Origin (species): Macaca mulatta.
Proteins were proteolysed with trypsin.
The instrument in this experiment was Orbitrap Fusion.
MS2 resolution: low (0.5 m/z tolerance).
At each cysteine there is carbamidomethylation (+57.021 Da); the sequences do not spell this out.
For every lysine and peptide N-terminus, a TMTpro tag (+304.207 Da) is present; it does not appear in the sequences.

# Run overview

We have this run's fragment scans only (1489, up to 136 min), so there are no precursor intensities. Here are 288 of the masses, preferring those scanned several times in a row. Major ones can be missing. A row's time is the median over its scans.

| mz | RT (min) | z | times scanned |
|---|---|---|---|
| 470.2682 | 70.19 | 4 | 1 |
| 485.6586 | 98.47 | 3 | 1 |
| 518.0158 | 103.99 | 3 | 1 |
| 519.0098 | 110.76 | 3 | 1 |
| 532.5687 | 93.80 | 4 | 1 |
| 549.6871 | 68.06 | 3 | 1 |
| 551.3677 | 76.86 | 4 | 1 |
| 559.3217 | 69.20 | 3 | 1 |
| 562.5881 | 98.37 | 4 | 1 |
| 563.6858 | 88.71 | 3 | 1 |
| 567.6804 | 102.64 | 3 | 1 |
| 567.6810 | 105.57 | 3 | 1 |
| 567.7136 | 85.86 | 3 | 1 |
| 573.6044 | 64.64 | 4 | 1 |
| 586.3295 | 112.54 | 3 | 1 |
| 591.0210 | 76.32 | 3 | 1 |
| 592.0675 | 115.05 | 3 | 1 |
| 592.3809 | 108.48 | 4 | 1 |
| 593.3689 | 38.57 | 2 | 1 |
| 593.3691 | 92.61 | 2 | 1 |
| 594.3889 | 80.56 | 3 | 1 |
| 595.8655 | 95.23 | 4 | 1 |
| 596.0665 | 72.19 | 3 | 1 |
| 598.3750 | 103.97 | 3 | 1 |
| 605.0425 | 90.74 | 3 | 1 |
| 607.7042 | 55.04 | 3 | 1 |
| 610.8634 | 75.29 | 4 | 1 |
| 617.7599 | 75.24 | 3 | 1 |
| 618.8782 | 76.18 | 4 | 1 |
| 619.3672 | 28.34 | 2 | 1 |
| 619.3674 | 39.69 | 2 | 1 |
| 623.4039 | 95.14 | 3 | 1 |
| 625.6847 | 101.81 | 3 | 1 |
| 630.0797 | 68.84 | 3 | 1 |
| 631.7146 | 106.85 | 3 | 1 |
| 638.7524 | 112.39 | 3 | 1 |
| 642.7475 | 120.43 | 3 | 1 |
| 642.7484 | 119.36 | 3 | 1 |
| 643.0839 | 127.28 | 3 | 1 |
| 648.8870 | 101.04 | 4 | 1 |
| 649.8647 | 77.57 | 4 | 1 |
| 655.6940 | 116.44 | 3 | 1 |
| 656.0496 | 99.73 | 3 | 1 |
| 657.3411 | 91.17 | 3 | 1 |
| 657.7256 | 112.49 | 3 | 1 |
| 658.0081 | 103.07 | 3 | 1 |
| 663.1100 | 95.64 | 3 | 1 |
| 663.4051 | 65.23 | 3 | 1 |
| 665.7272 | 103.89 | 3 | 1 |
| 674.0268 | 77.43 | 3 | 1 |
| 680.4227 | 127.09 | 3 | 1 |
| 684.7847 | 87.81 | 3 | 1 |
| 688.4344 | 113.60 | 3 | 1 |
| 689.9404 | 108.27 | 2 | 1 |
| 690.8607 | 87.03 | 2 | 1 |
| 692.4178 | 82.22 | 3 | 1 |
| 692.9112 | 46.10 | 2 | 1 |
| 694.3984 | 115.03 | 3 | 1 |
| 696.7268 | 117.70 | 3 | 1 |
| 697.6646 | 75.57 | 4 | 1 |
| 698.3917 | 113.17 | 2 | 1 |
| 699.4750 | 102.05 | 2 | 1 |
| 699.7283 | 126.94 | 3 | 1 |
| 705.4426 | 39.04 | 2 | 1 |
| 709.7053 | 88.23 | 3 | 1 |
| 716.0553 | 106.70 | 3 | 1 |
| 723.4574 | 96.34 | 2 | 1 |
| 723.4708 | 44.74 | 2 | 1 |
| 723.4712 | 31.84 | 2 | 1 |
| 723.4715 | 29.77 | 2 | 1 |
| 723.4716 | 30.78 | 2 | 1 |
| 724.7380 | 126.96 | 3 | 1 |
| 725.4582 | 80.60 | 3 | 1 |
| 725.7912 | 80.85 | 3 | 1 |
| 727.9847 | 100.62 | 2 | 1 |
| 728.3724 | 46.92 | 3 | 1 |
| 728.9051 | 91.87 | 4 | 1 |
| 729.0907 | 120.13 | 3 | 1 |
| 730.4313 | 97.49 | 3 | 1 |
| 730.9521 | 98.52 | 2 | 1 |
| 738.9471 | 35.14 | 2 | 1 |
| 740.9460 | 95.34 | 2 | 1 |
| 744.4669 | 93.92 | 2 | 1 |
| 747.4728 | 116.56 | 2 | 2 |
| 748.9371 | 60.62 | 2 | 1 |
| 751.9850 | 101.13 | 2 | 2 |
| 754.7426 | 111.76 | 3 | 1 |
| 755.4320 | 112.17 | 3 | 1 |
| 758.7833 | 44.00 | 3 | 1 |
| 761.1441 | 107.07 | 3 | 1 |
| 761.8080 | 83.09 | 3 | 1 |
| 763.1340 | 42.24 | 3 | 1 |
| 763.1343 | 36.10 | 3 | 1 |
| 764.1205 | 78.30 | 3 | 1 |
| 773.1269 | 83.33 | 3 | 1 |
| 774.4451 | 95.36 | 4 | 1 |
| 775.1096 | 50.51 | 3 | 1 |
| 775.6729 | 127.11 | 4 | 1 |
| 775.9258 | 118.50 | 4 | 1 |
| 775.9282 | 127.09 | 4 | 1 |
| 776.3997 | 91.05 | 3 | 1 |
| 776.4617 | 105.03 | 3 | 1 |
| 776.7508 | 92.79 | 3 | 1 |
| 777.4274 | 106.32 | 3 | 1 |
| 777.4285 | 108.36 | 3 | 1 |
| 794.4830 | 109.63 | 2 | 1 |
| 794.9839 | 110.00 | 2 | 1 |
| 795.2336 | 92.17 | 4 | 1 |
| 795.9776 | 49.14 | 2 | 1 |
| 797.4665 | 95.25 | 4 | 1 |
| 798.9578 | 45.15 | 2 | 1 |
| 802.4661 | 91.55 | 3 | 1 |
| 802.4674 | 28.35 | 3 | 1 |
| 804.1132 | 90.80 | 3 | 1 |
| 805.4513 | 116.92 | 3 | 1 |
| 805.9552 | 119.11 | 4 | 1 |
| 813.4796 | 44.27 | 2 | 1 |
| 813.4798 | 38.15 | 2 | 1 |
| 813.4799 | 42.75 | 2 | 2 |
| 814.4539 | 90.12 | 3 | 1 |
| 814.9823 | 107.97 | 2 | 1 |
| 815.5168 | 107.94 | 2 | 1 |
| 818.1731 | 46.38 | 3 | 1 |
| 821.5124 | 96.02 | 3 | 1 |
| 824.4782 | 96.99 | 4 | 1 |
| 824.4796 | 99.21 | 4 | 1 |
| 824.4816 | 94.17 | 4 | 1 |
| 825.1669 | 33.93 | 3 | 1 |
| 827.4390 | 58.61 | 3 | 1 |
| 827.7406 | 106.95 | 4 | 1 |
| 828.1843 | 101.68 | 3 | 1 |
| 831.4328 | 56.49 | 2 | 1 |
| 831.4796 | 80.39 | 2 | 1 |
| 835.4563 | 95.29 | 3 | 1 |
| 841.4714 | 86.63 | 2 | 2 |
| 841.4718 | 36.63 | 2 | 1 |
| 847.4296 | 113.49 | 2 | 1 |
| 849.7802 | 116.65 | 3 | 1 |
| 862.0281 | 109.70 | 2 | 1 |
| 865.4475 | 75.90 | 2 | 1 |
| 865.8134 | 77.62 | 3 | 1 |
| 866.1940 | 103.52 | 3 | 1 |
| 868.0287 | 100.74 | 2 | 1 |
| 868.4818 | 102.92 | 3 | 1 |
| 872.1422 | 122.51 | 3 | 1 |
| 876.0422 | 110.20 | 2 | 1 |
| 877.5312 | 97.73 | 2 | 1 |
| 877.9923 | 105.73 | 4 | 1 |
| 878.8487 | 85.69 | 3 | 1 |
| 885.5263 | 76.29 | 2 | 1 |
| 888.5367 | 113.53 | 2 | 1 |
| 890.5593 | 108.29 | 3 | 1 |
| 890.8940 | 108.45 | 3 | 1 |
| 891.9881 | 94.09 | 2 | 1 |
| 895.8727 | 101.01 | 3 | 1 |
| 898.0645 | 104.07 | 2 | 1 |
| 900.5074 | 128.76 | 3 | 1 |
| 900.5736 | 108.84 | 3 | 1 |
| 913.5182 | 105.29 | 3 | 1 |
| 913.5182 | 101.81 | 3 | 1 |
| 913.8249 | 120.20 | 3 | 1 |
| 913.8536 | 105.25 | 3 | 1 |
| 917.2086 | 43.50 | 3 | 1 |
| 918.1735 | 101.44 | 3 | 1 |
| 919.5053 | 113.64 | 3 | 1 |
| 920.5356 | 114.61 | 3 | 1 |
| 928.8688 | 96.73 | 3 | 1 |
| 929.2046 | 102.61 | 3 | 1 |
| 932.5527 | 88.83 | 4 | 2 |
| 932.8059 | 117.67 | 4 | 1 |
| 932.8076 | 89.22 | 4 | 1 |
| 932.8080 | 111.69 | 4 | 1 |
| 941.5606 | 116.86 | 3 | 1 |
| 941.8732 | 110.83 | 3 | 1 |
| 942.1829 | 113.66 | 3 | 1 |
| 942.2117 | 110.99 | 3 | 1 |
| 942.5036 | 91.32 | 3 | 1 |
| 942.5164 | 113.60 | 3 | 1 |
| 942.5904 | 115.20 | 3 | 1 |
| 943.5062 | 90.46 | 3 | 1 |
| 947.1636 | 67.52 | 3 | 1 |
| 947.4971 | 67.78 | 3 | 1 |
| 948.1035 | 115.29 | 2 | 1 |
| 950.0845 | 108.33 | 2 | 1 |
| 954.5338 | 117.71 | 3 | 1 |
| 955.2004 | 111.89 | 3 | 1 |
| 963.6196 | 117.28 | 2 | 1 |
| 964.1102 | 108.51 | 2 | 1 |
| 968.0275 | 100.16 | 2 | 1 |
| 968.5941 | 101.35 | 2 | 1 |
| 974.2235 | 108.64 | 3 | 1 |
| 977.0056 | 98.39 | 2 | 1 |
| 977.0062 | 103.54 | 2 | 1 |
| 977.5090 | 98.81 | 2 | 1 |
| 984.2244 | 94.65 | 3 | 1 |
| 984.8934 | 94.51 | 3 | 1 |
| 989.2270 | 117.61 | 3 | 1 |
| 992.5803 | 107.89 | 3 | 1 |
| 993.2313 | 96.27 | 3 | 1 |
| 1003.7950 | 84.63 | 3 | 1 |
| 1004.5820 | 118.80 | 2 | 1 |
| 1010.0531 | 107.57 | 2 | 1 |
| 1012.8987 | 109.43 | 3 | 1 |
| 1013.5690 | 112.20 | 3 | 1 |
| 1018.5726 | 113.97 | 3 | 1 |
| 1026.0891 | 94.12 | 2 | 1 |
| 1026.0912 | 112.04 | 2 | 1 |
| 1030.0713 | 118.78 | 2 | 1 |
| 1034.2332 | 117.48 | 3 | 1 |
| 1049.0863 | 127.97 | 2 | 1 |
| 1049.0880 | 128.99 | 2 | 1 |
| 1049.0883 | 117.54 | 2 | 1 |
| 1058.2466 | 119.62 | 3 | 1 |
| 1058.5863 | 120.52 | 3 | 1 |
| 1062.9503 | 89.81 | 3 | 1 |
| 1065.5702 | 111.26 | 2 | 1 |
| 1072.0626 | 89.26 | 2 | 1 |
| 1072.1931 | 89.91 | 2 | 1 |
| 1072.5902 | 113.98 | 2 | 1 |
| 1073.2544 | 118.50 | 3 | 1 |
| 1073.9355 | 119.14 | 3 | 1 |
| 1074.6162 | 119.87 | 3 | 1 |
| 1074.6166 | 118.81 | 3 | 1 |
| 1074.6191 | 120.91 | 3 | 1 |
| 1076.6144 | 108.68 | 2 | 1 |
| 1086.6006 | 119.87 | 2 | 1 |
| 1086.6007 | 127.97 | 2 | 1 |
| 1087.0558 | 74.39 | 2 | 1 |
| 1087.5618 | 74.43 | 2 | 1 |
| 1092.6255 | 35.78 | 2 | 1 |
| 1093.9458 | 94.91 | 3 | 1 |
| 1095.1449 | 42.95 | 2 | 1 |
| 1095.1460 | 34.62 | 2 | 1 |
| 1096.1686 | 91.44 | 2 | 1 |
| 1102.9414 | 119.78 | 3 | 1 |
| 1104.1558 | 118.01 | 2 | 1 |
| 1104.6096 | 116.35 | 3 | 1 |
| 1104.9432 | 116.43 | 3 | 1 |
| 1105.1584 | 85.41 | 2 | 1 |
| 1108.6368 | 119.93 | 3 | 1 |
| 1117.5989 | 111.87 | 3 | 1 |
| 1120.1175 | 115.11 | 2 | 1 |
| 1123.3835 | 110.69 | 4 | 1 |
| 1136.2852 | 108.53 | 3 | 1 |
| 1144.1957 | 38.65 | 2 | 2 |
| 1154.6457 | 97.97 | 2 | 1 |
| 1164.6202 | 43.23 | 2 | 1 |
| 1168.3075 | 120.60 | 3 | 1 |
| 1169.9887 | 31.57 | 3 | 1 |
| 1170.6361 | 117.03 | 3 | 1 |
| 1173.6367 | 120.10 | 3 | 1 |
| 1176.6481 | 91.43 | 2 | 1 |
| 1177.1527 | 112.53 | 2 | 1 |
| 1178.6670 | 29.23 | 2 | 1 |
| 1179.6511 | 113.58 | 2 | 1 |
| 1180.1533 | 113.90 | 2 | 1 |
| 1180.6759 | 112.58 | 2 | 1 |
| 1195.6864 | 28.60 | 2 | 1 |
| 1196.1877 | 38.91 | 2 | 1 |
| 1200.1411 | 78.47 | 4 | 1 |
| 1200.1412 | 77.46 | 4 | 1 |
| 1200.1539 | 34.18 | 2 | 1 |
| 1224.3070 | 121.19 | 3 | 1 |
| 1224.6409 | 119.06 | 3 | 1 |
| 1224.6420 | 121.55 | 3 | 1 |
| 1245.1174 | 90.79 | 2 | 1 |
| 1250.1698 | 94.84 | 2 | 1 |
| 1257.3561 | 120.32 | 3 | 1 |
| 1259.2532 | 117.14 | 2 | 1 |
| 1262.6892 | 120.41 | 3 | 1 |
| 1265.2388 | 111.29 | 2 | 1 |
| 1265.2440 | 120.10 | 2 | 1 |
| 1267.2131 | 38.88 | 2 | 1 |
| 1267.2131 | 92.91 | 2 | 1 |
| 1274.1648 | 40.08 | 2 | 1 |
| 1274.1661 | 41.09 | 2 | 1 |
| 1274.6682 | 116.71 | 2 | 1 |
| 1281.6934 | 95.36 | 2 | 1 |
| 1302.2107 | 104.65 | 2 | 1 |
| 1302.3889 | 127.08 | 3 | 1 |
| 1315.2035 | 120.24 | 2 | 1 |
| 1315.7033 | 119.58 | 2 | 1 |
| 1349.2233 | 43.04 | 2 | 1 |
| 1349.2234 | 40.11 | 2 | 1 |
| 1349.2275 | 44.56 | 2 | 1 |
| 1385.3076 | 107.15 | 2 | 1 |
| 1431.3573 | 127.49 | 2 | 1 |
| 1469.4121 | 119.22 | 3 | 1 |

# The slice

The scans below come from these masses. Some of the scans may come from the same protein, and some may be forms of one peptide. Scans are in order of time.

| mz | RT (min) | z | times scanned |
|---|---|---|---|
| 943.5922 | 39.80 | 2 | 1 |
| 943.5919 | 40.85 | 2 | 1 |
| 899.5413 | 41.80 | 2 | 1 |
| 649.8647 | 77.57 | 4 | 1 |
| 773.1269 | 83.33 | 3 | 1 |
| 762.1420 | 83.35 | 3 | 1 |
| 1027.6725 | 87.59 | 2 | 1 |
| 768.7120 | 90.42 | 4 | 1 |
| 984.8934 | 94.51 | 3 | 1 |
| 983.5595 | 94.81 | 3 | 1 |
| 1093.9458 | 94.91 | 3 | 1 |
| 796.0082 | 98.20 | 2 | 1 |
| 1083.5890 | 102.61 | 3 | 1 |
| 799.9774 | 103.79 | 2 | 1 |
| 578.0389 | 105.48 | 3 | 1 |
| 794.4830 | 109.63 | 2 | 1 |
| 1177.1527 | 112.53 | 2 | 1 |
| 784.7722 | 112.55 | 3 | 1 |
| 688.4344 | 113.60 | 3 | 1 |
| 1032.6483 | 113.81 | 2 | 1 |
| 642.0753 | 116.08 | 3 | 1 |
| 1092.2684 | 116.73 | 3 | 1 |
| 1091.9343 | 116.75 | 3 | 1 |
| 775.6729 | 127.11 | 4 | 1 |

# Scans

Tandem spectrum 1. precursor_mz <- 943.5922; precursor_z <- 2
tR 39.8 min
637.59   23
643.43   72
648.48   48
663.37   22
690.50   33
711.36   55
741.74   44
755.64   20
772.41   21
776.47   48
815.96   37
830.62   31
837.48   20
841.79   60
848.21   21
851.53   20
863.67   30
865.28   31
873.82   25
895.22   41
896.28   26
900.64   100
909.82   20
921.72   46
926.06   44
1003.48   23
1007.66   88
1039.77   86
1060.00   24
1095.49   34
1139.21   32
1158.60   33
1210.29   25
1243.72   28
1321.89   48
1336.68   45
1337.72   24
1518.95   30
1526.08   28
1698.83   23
Fragment matches:
637.59  y3
1243.72  y8
643.43  b4
1039.77  b7
1336.68  b10
1337.72  b10 iso1
Putative IDs: {"GPALWPLPLSVK": 0.90}

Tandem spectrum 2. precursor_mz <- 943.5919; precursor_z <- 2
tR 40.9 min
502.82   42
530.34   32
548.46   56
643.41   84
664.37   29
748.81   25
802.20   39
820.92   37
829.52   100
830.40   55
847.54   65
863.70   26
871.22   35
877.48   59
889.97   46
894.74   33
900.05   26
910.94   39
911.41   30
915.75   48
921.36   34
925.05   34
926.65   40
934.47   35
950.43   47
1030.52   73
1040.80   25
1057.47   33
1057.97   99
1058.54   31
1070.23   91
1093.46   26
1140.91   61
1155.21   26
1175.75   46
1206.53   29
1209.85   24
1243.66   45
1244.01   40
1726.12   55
Fragment matches:
847.54  y5
1057.97  y7
1243.66  y8
530.34  b3
643.41  b4
829.52  b5
926.65  b6
1040.80  y7-17
934.47  prec-18(2+)
830.40  b5 iso1
Putative IDs: {"GPALWPLPLSVK": 0.90}

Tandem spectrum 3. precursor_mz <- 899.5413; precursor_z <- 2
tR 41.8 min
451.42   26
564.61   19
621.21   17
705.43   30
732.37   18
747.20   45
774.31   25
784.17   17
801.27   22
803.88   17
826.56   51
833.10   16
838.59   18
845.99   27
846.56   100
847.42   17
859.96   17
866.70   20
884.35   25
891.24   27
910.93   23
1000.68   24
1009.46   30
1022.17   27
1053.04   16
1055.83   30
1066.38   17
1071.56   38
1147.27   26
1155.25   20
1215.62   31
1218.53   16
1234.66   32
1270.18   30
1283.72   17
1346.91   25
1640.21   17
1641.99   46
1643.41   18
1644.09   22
Fragment matches: none
Putative IDs: none found

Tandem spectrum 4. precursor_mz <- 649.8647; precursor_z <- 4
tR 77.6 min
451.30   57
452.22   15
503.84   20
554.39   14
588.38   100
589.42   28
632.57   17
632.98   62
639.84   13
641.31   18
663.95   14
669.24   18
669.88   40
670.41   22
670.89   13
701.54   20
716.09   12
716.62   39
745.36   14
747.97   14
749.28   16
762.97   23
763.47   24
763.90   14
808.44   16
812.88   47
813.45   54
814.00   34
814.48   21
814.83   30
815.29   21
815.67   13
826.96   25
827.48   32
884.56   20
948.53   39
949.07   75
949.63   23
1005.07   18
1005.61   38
Fragment matches:
451.30  y1
588.38  y2
701.54  y3
745.36  y9(2+)
503.84  b6(2+)
554.39  b7(2+)
669.88  b9(2+)
762.97  b10(2+)
826.96  b11(2+)
948.53  b13(2+)
1005.07  b14(2+)
452.22  y1 iso1
589.42  y2 iso1
Putative IDs: {"RGYVLITCAWQNEIHK": 0.99}

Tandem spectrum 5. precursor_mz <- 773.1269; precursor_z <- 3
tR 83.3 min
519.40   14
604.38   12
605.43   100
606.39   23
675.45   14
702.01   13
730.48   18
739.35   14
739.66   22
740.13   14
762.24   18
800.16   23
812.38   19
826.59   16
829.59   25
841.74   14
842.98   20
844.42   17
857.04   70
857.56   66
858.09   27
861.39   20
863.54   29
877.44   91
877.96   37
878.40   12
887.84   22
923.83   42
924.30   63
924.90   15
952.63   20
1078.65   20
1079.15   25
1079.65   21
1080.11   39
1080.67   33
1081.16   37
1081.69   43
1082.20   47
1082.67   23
Fragment matches:
605.43  y3
519.40  y4(2+)
604.38  b2
675.45  b3
861.39  b4
857.04  b8(2+)
606.39  y3 iso1
Putative IDs: {"WLAWYQQKPGK": 0.99}

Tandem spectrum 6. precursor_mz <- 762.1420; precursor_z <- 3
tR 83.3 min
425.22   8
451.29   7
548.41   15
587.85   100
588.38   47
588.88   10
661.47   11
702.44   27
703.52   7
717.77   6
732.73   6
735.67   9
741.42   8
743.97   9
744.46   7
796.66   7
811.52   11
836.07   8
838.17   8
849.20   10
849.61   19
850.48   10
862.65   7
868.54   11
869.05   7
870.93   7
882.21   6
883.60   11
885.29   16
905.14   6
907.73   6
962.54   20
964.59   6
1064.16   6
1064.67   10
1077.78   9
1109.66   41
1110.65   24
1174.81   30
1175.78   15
Fragment matches:
451.29  y1
548.41  y2
1109.66  y4
661.47  y6(2+)
735.67  b4
849.61  b5
425.22  b5(2+)
962.54  b6
1174.81  b8
587.85  b8(2+)
868.54  b10(2+)
850.48  b5 iso1
1110.65  y4 iso1
1175.78  b8 iso1
Putative IDs: {"LEMGNLVLKEPK at M+1": 0.85, "QRLM[+15.9949]RGLEKPK": 0.05}
The evidence is split between these peptides.

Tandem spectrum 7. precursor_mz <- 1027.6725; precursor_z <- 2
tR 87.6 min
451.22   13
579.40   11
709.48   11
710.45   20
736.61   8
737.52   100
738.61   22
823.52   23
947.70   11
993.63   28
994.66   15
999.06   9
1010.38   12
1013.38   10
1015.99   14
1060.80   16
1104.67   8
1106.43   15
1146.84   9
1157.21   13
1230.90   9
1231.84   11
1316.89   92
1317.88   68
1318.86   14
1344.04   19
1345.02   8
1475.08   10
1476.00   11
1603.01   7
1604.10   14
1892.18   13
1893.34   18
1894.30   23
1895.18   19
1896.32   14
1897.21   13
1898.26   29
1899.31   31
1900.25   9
Fragment matches: none
Putative IDs: none found

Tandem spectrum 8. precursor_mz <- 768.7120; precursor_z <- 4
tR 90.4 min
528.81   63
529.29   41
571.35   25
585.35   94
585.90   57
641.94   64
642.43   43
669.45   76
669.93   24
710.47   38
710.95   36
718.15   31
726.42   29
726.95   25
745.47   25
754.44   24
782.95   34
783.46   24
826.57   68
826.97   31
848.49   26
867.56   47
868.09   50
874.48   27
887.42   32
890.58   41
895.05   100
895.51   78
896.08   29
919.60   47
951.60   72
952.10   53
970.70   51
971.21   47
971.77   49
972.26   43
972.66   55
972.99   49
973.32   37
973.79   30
Fragment matches: none
Putative IDs: no peptide assigned

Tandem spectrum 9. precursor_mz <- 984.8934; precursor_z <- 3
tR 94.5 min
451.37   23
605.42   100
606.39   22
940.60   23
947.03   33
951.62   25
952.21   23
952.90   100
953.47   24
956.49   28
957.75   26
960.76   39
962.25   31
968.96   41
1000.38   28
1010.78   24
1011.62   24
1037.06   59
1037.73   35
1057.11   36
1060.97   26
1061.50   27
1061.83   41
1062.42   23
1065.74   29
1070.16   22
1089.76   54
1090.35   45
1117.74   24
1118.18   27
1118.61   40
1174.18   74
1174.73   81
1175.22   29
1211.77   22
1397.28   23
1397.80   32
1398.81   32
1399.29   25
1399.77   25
Fragment matches:
451.37  y1
605.42  y3
1037.73  y4
1211.77  b9
1174.18  b15(2+)
Putative IDs: {"ASQGISSYLNWFQQKPGK at M+1": 0.60}

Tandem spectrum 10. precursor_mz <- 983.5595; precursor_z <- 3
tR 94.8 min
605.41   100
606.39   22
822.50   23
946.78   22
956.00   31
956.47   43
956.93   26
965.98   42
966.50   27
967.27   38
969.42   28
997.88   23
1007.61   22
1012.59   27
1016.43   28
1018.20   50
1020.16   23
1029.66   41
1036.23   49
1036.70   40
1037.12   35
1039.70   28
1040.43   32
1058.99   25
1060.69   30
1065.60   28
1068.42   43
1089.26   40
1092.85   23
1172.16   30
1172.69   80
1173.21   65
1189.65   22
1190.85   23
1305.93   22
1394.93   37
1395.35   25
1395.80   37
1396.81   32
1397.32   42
Fragment matches:
605.41  y3
822.50  y8(2+)
1007.61  y11(2+)
1305.93  b10
956.47  b14(2+)
1172.69  b15(2+)
606.39  y3 iso1
Putative IDs: {"ASQGISSWLAWYQQ[+0.9840]KPGK": 0.10, "ASQGISSWLAWYQ[+0.9840]QKPGK": 0.10, "ASQGISSWLAWYQQKPGK at M+1": 0.05}

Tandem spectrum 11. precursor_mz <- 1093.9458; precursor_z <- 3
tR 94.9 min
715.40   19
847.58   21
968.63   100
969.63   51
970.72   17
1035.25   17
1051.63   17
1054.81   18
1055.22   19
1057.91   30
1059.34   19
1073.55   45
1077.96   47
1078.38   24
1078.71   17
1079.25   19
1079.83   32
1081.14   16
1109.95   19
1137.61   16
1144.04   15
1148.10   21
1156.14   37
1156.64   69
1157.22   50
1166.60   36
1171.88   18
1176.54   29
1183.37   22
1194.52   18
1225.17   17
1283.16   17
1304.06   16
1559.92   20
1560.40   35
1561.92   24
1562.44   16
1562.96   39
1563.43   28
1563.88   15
Fragment matches:
715.40  y3
968.63  y6
1051.63  y14(2+)
1079.83  y15(2+)
847.58  b5
1156.14  b16(2+)
1283.16  b19(2+)
969.63  y6 iso1
Putative IDs: {"LCGIVSWGTGCALAQKPGVYTK at M+1": 0.55}

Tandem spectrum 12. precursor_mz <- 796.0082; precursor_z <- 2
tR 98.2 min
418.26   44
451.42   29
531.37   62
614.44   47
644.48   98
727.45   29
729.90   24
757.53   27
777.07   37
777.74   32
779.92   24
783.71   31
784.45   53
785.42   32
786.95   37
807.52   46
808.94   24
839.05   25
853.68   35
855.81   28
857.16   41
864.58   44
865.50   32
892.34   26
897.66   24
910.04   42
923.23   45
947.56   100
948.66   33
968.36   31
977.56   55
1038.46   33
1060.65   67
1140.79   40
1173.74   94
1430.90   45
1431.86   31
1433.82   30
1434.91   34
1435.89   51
Fragment matches:
451.42  y1
614.44  y2
727.45  y3
784.45  y4
947.56  y5
1060.65  y6
1173.74  y7
418.26  b1
531.37  b2
644.48  b3
807.52  b4
864.58  b5
977.56  b6
1140.79  b7
786.95  prec-18(2+)
785.42  y4 iso1
948.66  y5 iso1
Putative IDs: {"LLIYGLYK": 0.99}

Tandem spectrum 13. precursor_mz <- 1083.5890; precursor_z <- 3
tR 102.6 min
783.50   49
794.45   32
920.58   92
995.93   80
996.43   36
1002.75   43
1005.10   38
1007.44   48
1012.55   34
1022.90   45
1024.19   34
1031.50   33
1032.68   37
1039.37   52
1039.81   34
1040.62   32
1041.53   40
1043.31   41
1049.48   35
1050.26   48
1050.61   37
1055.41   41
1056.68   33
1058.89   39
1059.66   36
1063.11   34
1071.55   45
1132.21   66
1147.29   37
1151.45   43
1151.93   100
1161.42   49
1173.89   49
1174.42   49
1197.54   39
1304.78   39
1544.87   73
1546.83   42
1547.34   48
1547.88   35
Fragment matches:
783.50  y4
920.58  y5
1544.87  y10
1173.89  y19(2+)
1031.50  b8
1304.78  b11
Putative IDs: {"ISSPLTGASADSTLVFNTYVHFQGK": 0.90}

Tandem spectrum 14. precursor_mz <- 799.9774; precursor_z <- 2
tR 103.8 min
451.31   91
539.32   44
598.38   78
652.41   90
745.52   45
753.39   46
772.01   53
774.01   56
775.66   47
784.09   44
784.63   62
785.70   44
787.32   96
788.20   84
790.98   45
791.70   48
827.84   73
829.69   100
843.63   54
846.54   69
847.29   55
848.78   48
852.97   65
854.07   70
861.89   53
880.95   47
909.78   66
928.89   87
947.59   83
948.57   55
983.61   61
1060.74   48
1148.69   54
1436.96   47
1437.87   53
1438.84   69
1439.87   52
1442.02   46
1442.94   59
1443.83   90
Fragment matches:
451.31  y1
598.38  y2
745.52  y3
846.54  y4
947.59  y5
1060.74  y6
539.32  b2
652.41  b3
753.39  b4
1148.69  b7
983.61  b6-18
790.98  prec-18(2+)
948.57  y5 iso1
Putative IDs: {"SFLTTFFK": 0.99}

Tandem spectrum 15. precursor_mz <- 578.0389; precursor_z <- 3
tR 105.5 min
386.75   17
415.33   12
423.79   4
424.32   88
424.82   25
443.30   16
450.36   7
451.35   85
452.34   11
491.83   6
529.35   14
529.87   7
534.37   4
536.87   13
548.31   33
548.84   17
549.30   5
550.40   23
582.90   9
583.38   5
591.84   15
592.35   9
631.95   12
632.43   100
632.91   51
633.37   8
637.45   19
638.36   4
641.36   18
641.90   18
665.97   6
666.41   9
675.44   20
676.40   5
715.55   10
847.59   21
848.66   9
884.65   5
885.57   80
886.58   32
Fragment matches:
451.35  y1
550.40  y2
637.45  y3
847.59  y5
424.32  y5(2+)
529.35  y7(2+)
675.44  b3
885.57  b5
443.30  b5(2+)
491.83  b6(2+)
548.31  b7(2+)
591.84  b8(2+)
641.90  b9(2+)
415.33  y5-18(2+)
582.90  b8-18(2+)
632.43  b9-18(2+)
452.34  y1 iso1
638.36  y3 iso1
676.40  b3 iso1
848.66  y5 iso1
886.58  b5 iso1
Putative IDs: {"ALWPLPLSVK": 0.99}

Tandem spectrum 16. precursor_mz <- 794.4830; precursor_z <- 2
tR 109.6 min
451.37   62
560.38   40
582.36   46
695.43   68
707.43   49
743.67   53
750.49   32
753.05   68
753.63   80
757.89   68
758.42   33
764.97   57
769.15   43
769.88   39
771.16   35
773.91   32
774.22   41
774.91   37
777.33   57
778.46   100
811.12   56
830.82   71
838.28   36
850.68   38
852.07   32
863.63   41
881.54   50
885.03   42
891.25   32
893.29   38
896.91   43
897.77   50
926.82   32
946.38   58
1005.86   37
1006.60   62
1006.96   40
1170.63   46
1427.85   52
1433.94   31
Fragment matches:
451.37  y1
582.36  y2
695.43  y3
881.54  y4
1170.63  y7
560.38  b3
707.43  b4
1006.60  b6
Putative IDs: {"LAAFWLMK": 0.99}

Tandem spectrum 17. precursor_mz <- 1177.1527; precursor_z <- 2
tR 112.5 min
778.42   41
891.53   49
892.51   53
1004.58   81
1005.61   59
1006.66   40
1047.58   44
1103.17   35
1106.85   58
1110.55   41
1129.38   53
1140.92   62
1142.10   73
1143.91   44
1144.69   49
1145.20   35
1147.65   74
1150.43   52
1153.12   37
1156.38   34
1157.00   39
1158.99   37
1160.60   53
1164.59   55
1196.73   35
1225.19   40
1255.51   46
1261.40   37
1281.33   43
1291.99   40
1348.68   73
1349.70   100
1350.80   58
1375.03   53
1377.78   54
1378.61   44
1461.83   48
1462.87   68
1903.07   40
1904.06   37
Fragment matches:
1348.68  y10
1461.83  y11
778.42  b4
891.53  b5
1004.58  b6
1377.78  b11
1005.61  b6 iso1
1378.61  b11 iso1
Putative IDs: {"VNEMIIGGGMAYTFLK at M+1": 0.40}

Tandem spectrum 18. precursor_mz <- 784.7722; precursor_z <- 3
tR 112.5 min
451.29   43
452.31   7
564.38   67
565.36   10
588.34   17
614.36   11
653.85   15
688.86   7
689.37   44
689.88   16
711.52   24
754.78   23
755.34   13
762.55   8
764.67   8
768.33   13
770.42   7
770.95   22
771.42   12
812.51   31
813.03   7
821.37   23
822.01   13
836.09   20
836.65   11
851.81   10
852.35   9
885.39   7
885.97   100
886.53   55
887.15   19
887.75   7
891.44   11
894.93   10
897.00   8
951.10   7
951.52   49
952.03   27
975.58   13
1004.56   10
Fragment matches:
451.29  y1
564.38  y2
711.52  y3
812.51  y4
975.58  y5
891.44  b5
1004.56  b6
588.34  b9(2+)
653.85  b10(2+)
689.37  b11(2+)
770.95  b12(2+)
821.37  b13(2+)
894.93  b14(2+)
951.52  b15(2+)
885.97  b14-18(2+)
452.31  y1 iso1
565.36  y2 iso1
Putative IDs: {"VNEMIIGGGMAYTFLK": 0.90}

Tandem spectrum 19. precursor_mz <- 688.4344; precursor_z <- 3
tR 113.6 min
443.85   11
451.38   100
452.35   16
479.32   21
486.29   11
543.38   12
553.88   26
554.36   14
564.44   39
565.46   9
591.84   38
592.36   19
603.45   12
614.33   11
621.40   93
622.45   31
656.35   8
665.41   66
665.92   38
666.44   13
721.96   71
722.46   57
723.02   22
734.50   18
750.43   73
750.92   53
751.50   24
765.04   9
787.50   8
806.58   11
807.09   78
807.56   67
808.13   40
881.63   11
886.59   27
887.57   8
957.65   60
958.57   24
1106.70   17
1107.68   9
Fragment matches:
451.38  y1
564.44  y2
621.40  y3
734.50  y4
881.63  y5
1106.70  y8
553.88  y8(2+)
787.50  b5
886.59  b6
957.65  b7
479.32  b7(2+)
591.84  b10(2+)
665.41  b11(2+)
721.96  b12(2+)
750.43  b13(2+)
807.09  b14(2+)
603.45  y3-18
452.35  y1 iso1
565.46  y2 iso1
622.45  y3 iso1
887.57  b6 iso1
958.57  b7 iso1
1107.68  y8 iso1
Putative IDs: {"NLIAAVAPGAFLGLK": 0.99}

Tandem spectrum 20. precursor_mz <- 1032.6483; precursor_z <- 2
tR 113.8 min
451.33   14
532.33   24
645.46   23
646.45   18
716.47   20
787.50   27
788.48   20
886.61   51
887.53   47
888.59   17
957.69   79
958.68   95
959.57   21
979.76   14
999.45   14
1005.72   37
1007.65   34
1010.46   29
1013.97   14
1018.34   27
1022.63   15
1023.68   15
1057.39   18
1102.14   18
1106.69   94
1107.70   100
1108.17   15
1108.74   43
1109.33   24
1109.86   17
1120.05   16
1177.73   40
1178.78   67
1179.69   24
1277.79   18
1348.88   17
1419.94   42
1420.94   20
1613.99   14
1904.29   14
Fragment matches:
451.33  y1
1106.69  y8
1177.73  y9
532.33  b2
645.46  b3
716.47  b4
787.50  b5
886.61  b6
957.69  b7
Putative IDs: {"NLIAAVAPGAFLGLK at M+1": 0.99}

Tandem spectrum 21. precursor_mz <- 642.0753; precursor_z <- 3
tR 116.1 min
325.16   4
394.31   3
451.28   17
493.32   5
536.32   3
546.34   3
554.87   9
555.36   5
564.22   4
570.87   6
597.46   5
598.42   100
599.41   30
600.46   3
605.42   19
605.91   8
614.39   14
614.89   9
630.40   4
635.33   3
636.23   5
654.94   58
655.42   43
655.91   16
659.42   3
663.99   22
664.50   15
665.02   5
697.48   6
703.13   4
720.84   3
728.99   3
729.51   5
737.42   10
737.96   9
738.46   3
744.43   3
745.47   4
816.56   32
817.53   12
Fragment matches:
451.28  y1
598.42  y2
697.48  y3
554.87  y7(2+)
816.56  b5
570.87  b8(2+)
663.99  b10(2+)
737.42  b11(2+)
605.42  b9-18(2+)
654.94  b10-18(2+)
614.39  b9(2+) or b3-18
599.41  y2 iso1
817.53  b5 iso1
Putative IDs: {"LTLLAPLNSVFK": 0.99}

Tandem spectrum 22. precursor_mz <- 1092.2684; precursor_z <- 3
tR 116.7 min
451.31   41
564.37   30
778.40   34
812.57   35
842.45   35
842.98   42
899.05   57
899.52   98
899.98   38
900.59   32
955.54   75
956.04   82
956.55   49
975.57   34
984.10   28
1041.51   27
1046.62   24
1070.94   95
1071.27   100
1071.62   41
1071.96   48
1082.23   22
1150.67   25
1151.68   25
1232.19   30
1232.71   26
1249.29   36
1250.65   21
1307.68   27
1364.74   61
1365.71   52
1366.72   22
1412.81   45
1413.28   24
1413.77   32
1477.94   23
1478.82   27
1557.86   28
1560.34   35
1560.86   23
Relative to scan 18, the neutral mass is about 922.49 Da heavier. Shared peaks include that scan's y1, y2, y4 and y5. Shifted by that mass, divided by the ion's charge: that scan's b11(2+) to 1150.67 (b16(2+) here), b12(2+) to 1232.19 (b17(2+) here), b15(2+) to 1412.81 (b20(2+) here).
Fragment matches:
451.31  y1
564.37  y2
812.57  y4
975.57  y5
1046.62  y6
1250.65  y8
1307.68  y9
1364.74  y10
1477.94  y11
1249.29  y17(2+)
778.40  b4
842.98  b9(2+)
899.52  b10(2+)
956.04  b11(2+)
1041.51  b14(2+)
1150.67  b16(2+)
1232.19  b17(2+)
1412.81  b20(2+)
1365.71  y10 iso1
Putative IDs: {"NMLDKVN[+0.9840]EMIIGGGM[+15.9949]AYTFLK": 0.85}

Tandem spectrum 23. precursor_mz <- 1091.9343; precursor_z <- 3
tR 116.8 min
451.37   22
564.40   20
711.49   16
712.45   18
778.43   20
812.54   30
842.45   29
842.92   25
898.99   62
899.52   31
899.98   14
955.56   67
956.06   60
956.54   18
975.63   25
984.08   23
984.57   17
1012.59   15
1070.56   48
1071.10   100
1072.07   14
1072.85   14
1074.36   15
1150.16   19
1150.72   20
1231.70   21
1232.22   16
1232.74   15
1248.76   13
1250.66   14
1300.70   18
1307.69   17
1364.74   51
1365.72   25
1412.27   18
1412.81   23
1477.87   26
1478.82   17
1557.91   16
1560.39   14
Relative to scan 22, this peptide measures about 1.00 Da lighter. The peaks in common include that scan's y1, y2, y4, y5, y8, y9, y10 and y11.
Fragment matches:
451.37  y1
564.40  y2
711.49  y3
812.54  y4
975.63  y5
1250.66  y8
1307.69  y9
1364.74  y10
1477.87  y11
1248.76  y17(2+)
778.43  b4
712.45  b7(2+)
842.45  b9(2+)
898.99  b10(2+)
955.56  b11(2+)
984.08  b12(2+)
1012.59  b13(2+)
1150.16  b16(2+)
1231.70  b17(2+)
1412.27  b20(2+)
1365.72  y10 iso1
1478.82  y11 iso1
Putative IDs: {"NMLDKVNEMIIGGGM[+15.9949]AYTFLK": 0.99}

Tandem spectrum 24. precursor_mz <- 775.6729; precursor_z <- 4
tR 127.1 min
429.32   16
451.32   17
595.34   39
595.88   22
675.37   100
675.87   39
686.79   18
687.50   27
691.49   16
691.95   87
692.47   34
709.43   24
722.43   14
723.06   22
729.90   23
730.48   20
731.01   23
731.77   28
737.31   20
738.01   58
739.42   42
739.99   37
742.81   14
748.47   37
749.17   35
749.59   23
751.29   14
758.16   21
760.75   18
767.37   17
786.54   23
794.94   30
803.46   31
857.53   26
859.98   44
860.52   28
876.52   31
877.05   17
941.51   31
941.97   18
Fragment matches: none
Putative IDs: unidentified

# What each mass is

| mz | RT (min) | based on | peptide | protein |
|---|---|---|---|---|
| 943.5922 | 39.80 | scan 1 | GPALWPLPLSVK | HEXB |
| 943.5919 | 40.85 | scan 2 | GPALWPLPLSVK | HEXB |
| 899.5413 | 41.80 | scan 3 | unknown | - |
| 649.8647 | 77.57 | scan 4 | RGYVLITCAWQNEIHK | RNASE9 |
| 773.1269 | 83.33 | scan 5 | WLAWYQQKPGK | IGKV1-18 |
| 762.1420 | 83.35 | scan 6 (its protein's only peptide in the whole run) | LEMGNLVLKEPK at M+1 | KMT5B (rests on one peptide) |
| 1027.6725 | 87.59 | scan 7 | unknown | - |
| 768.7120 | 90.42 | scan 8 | unknown | - |
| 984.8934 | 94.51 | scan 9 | ASQGISSYLNWFQQKPGK at M+1 (uncertain) | IGKV1-28, if the peptide is right |
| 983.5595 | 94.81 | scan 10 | ASQGISSWLAWYQQ[+0.9840]KPGK (only a guess) | IGKV1-18, if the peptide is right |
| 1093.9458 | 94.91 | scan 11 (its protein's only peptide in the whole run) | LCGIVSWGTGCALAQKPGVYTK at M+1 (uncertain) | HPN, if the peptide is right (rests on one peptide) |
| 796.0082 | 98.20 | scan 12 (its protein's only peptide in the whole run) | LLIYGLYK | Diazepam-binding inhibitor-like 5 (A0A5F7ZY74) (rests on one peptide) |
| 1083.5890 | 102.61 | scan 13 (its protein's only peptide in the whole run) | ISSPLTGASADSTLVFNTYVHFQGK | AGT (rests on one peptide) |
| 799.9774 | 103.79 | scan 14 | SFLTTFFK | HEXB |
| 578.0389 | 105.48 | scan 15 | ALWPLPLSVK | HEXB |
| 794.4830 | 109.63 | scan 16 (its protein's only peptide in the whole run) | LAAFWLMK | FAM82B (rests on one peptide) |
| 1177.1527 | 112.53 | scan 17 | VNEMIIGGGMAYTFLK at M+1 (only a guess) | PGK2, if the peptide is right |
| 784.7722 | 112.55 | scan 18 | VNEMIIGGGMAYTFLK | PGK2 |
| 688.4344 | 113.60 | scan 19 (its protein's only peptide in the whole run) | NLIAAVAPGAFLGLK | Insulin-like growth factor-binding protein complex acid labile subunit (G7NQT2) (rests on one peptide) |
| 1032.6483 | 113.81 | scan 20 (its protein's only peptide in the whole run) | NLIAAVAPGAFLGLK at M+1 | Insulin-like growth factor-binding protein complex acid labile subunit (G7NQT2) (rests on one peptide) |
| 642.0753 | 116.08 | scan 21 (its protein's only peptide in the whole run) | LTLLAPLNSVFK | TGFBI (rests on one peptide) |
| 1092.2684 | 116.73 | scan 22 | NMLDKVN[+0.9840]EMIIGGGM[+15.9949]AYTFLK | PGK2 |
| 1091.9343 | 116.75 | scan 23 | NMLDKVNEMIIGGGM[+15.9949]AYTFLK | PGK2 |
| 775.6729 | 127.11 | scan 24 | unknown | - |

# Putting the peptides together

- Scans 1, 2, 14 and 15: 3 peptides of Beta-hexosaminidase (HEXB, A0A5F7ZGX4). These scans cover residues 53-64 and 332-339 of its 557 residues.
- Scans 18, 22 and 23: 2 peptides of Phosphoglycerate kinase (PGK2, F7H0D2). These scans cover residues 206-226 of its 377 residues. Scan 17 may belong here too.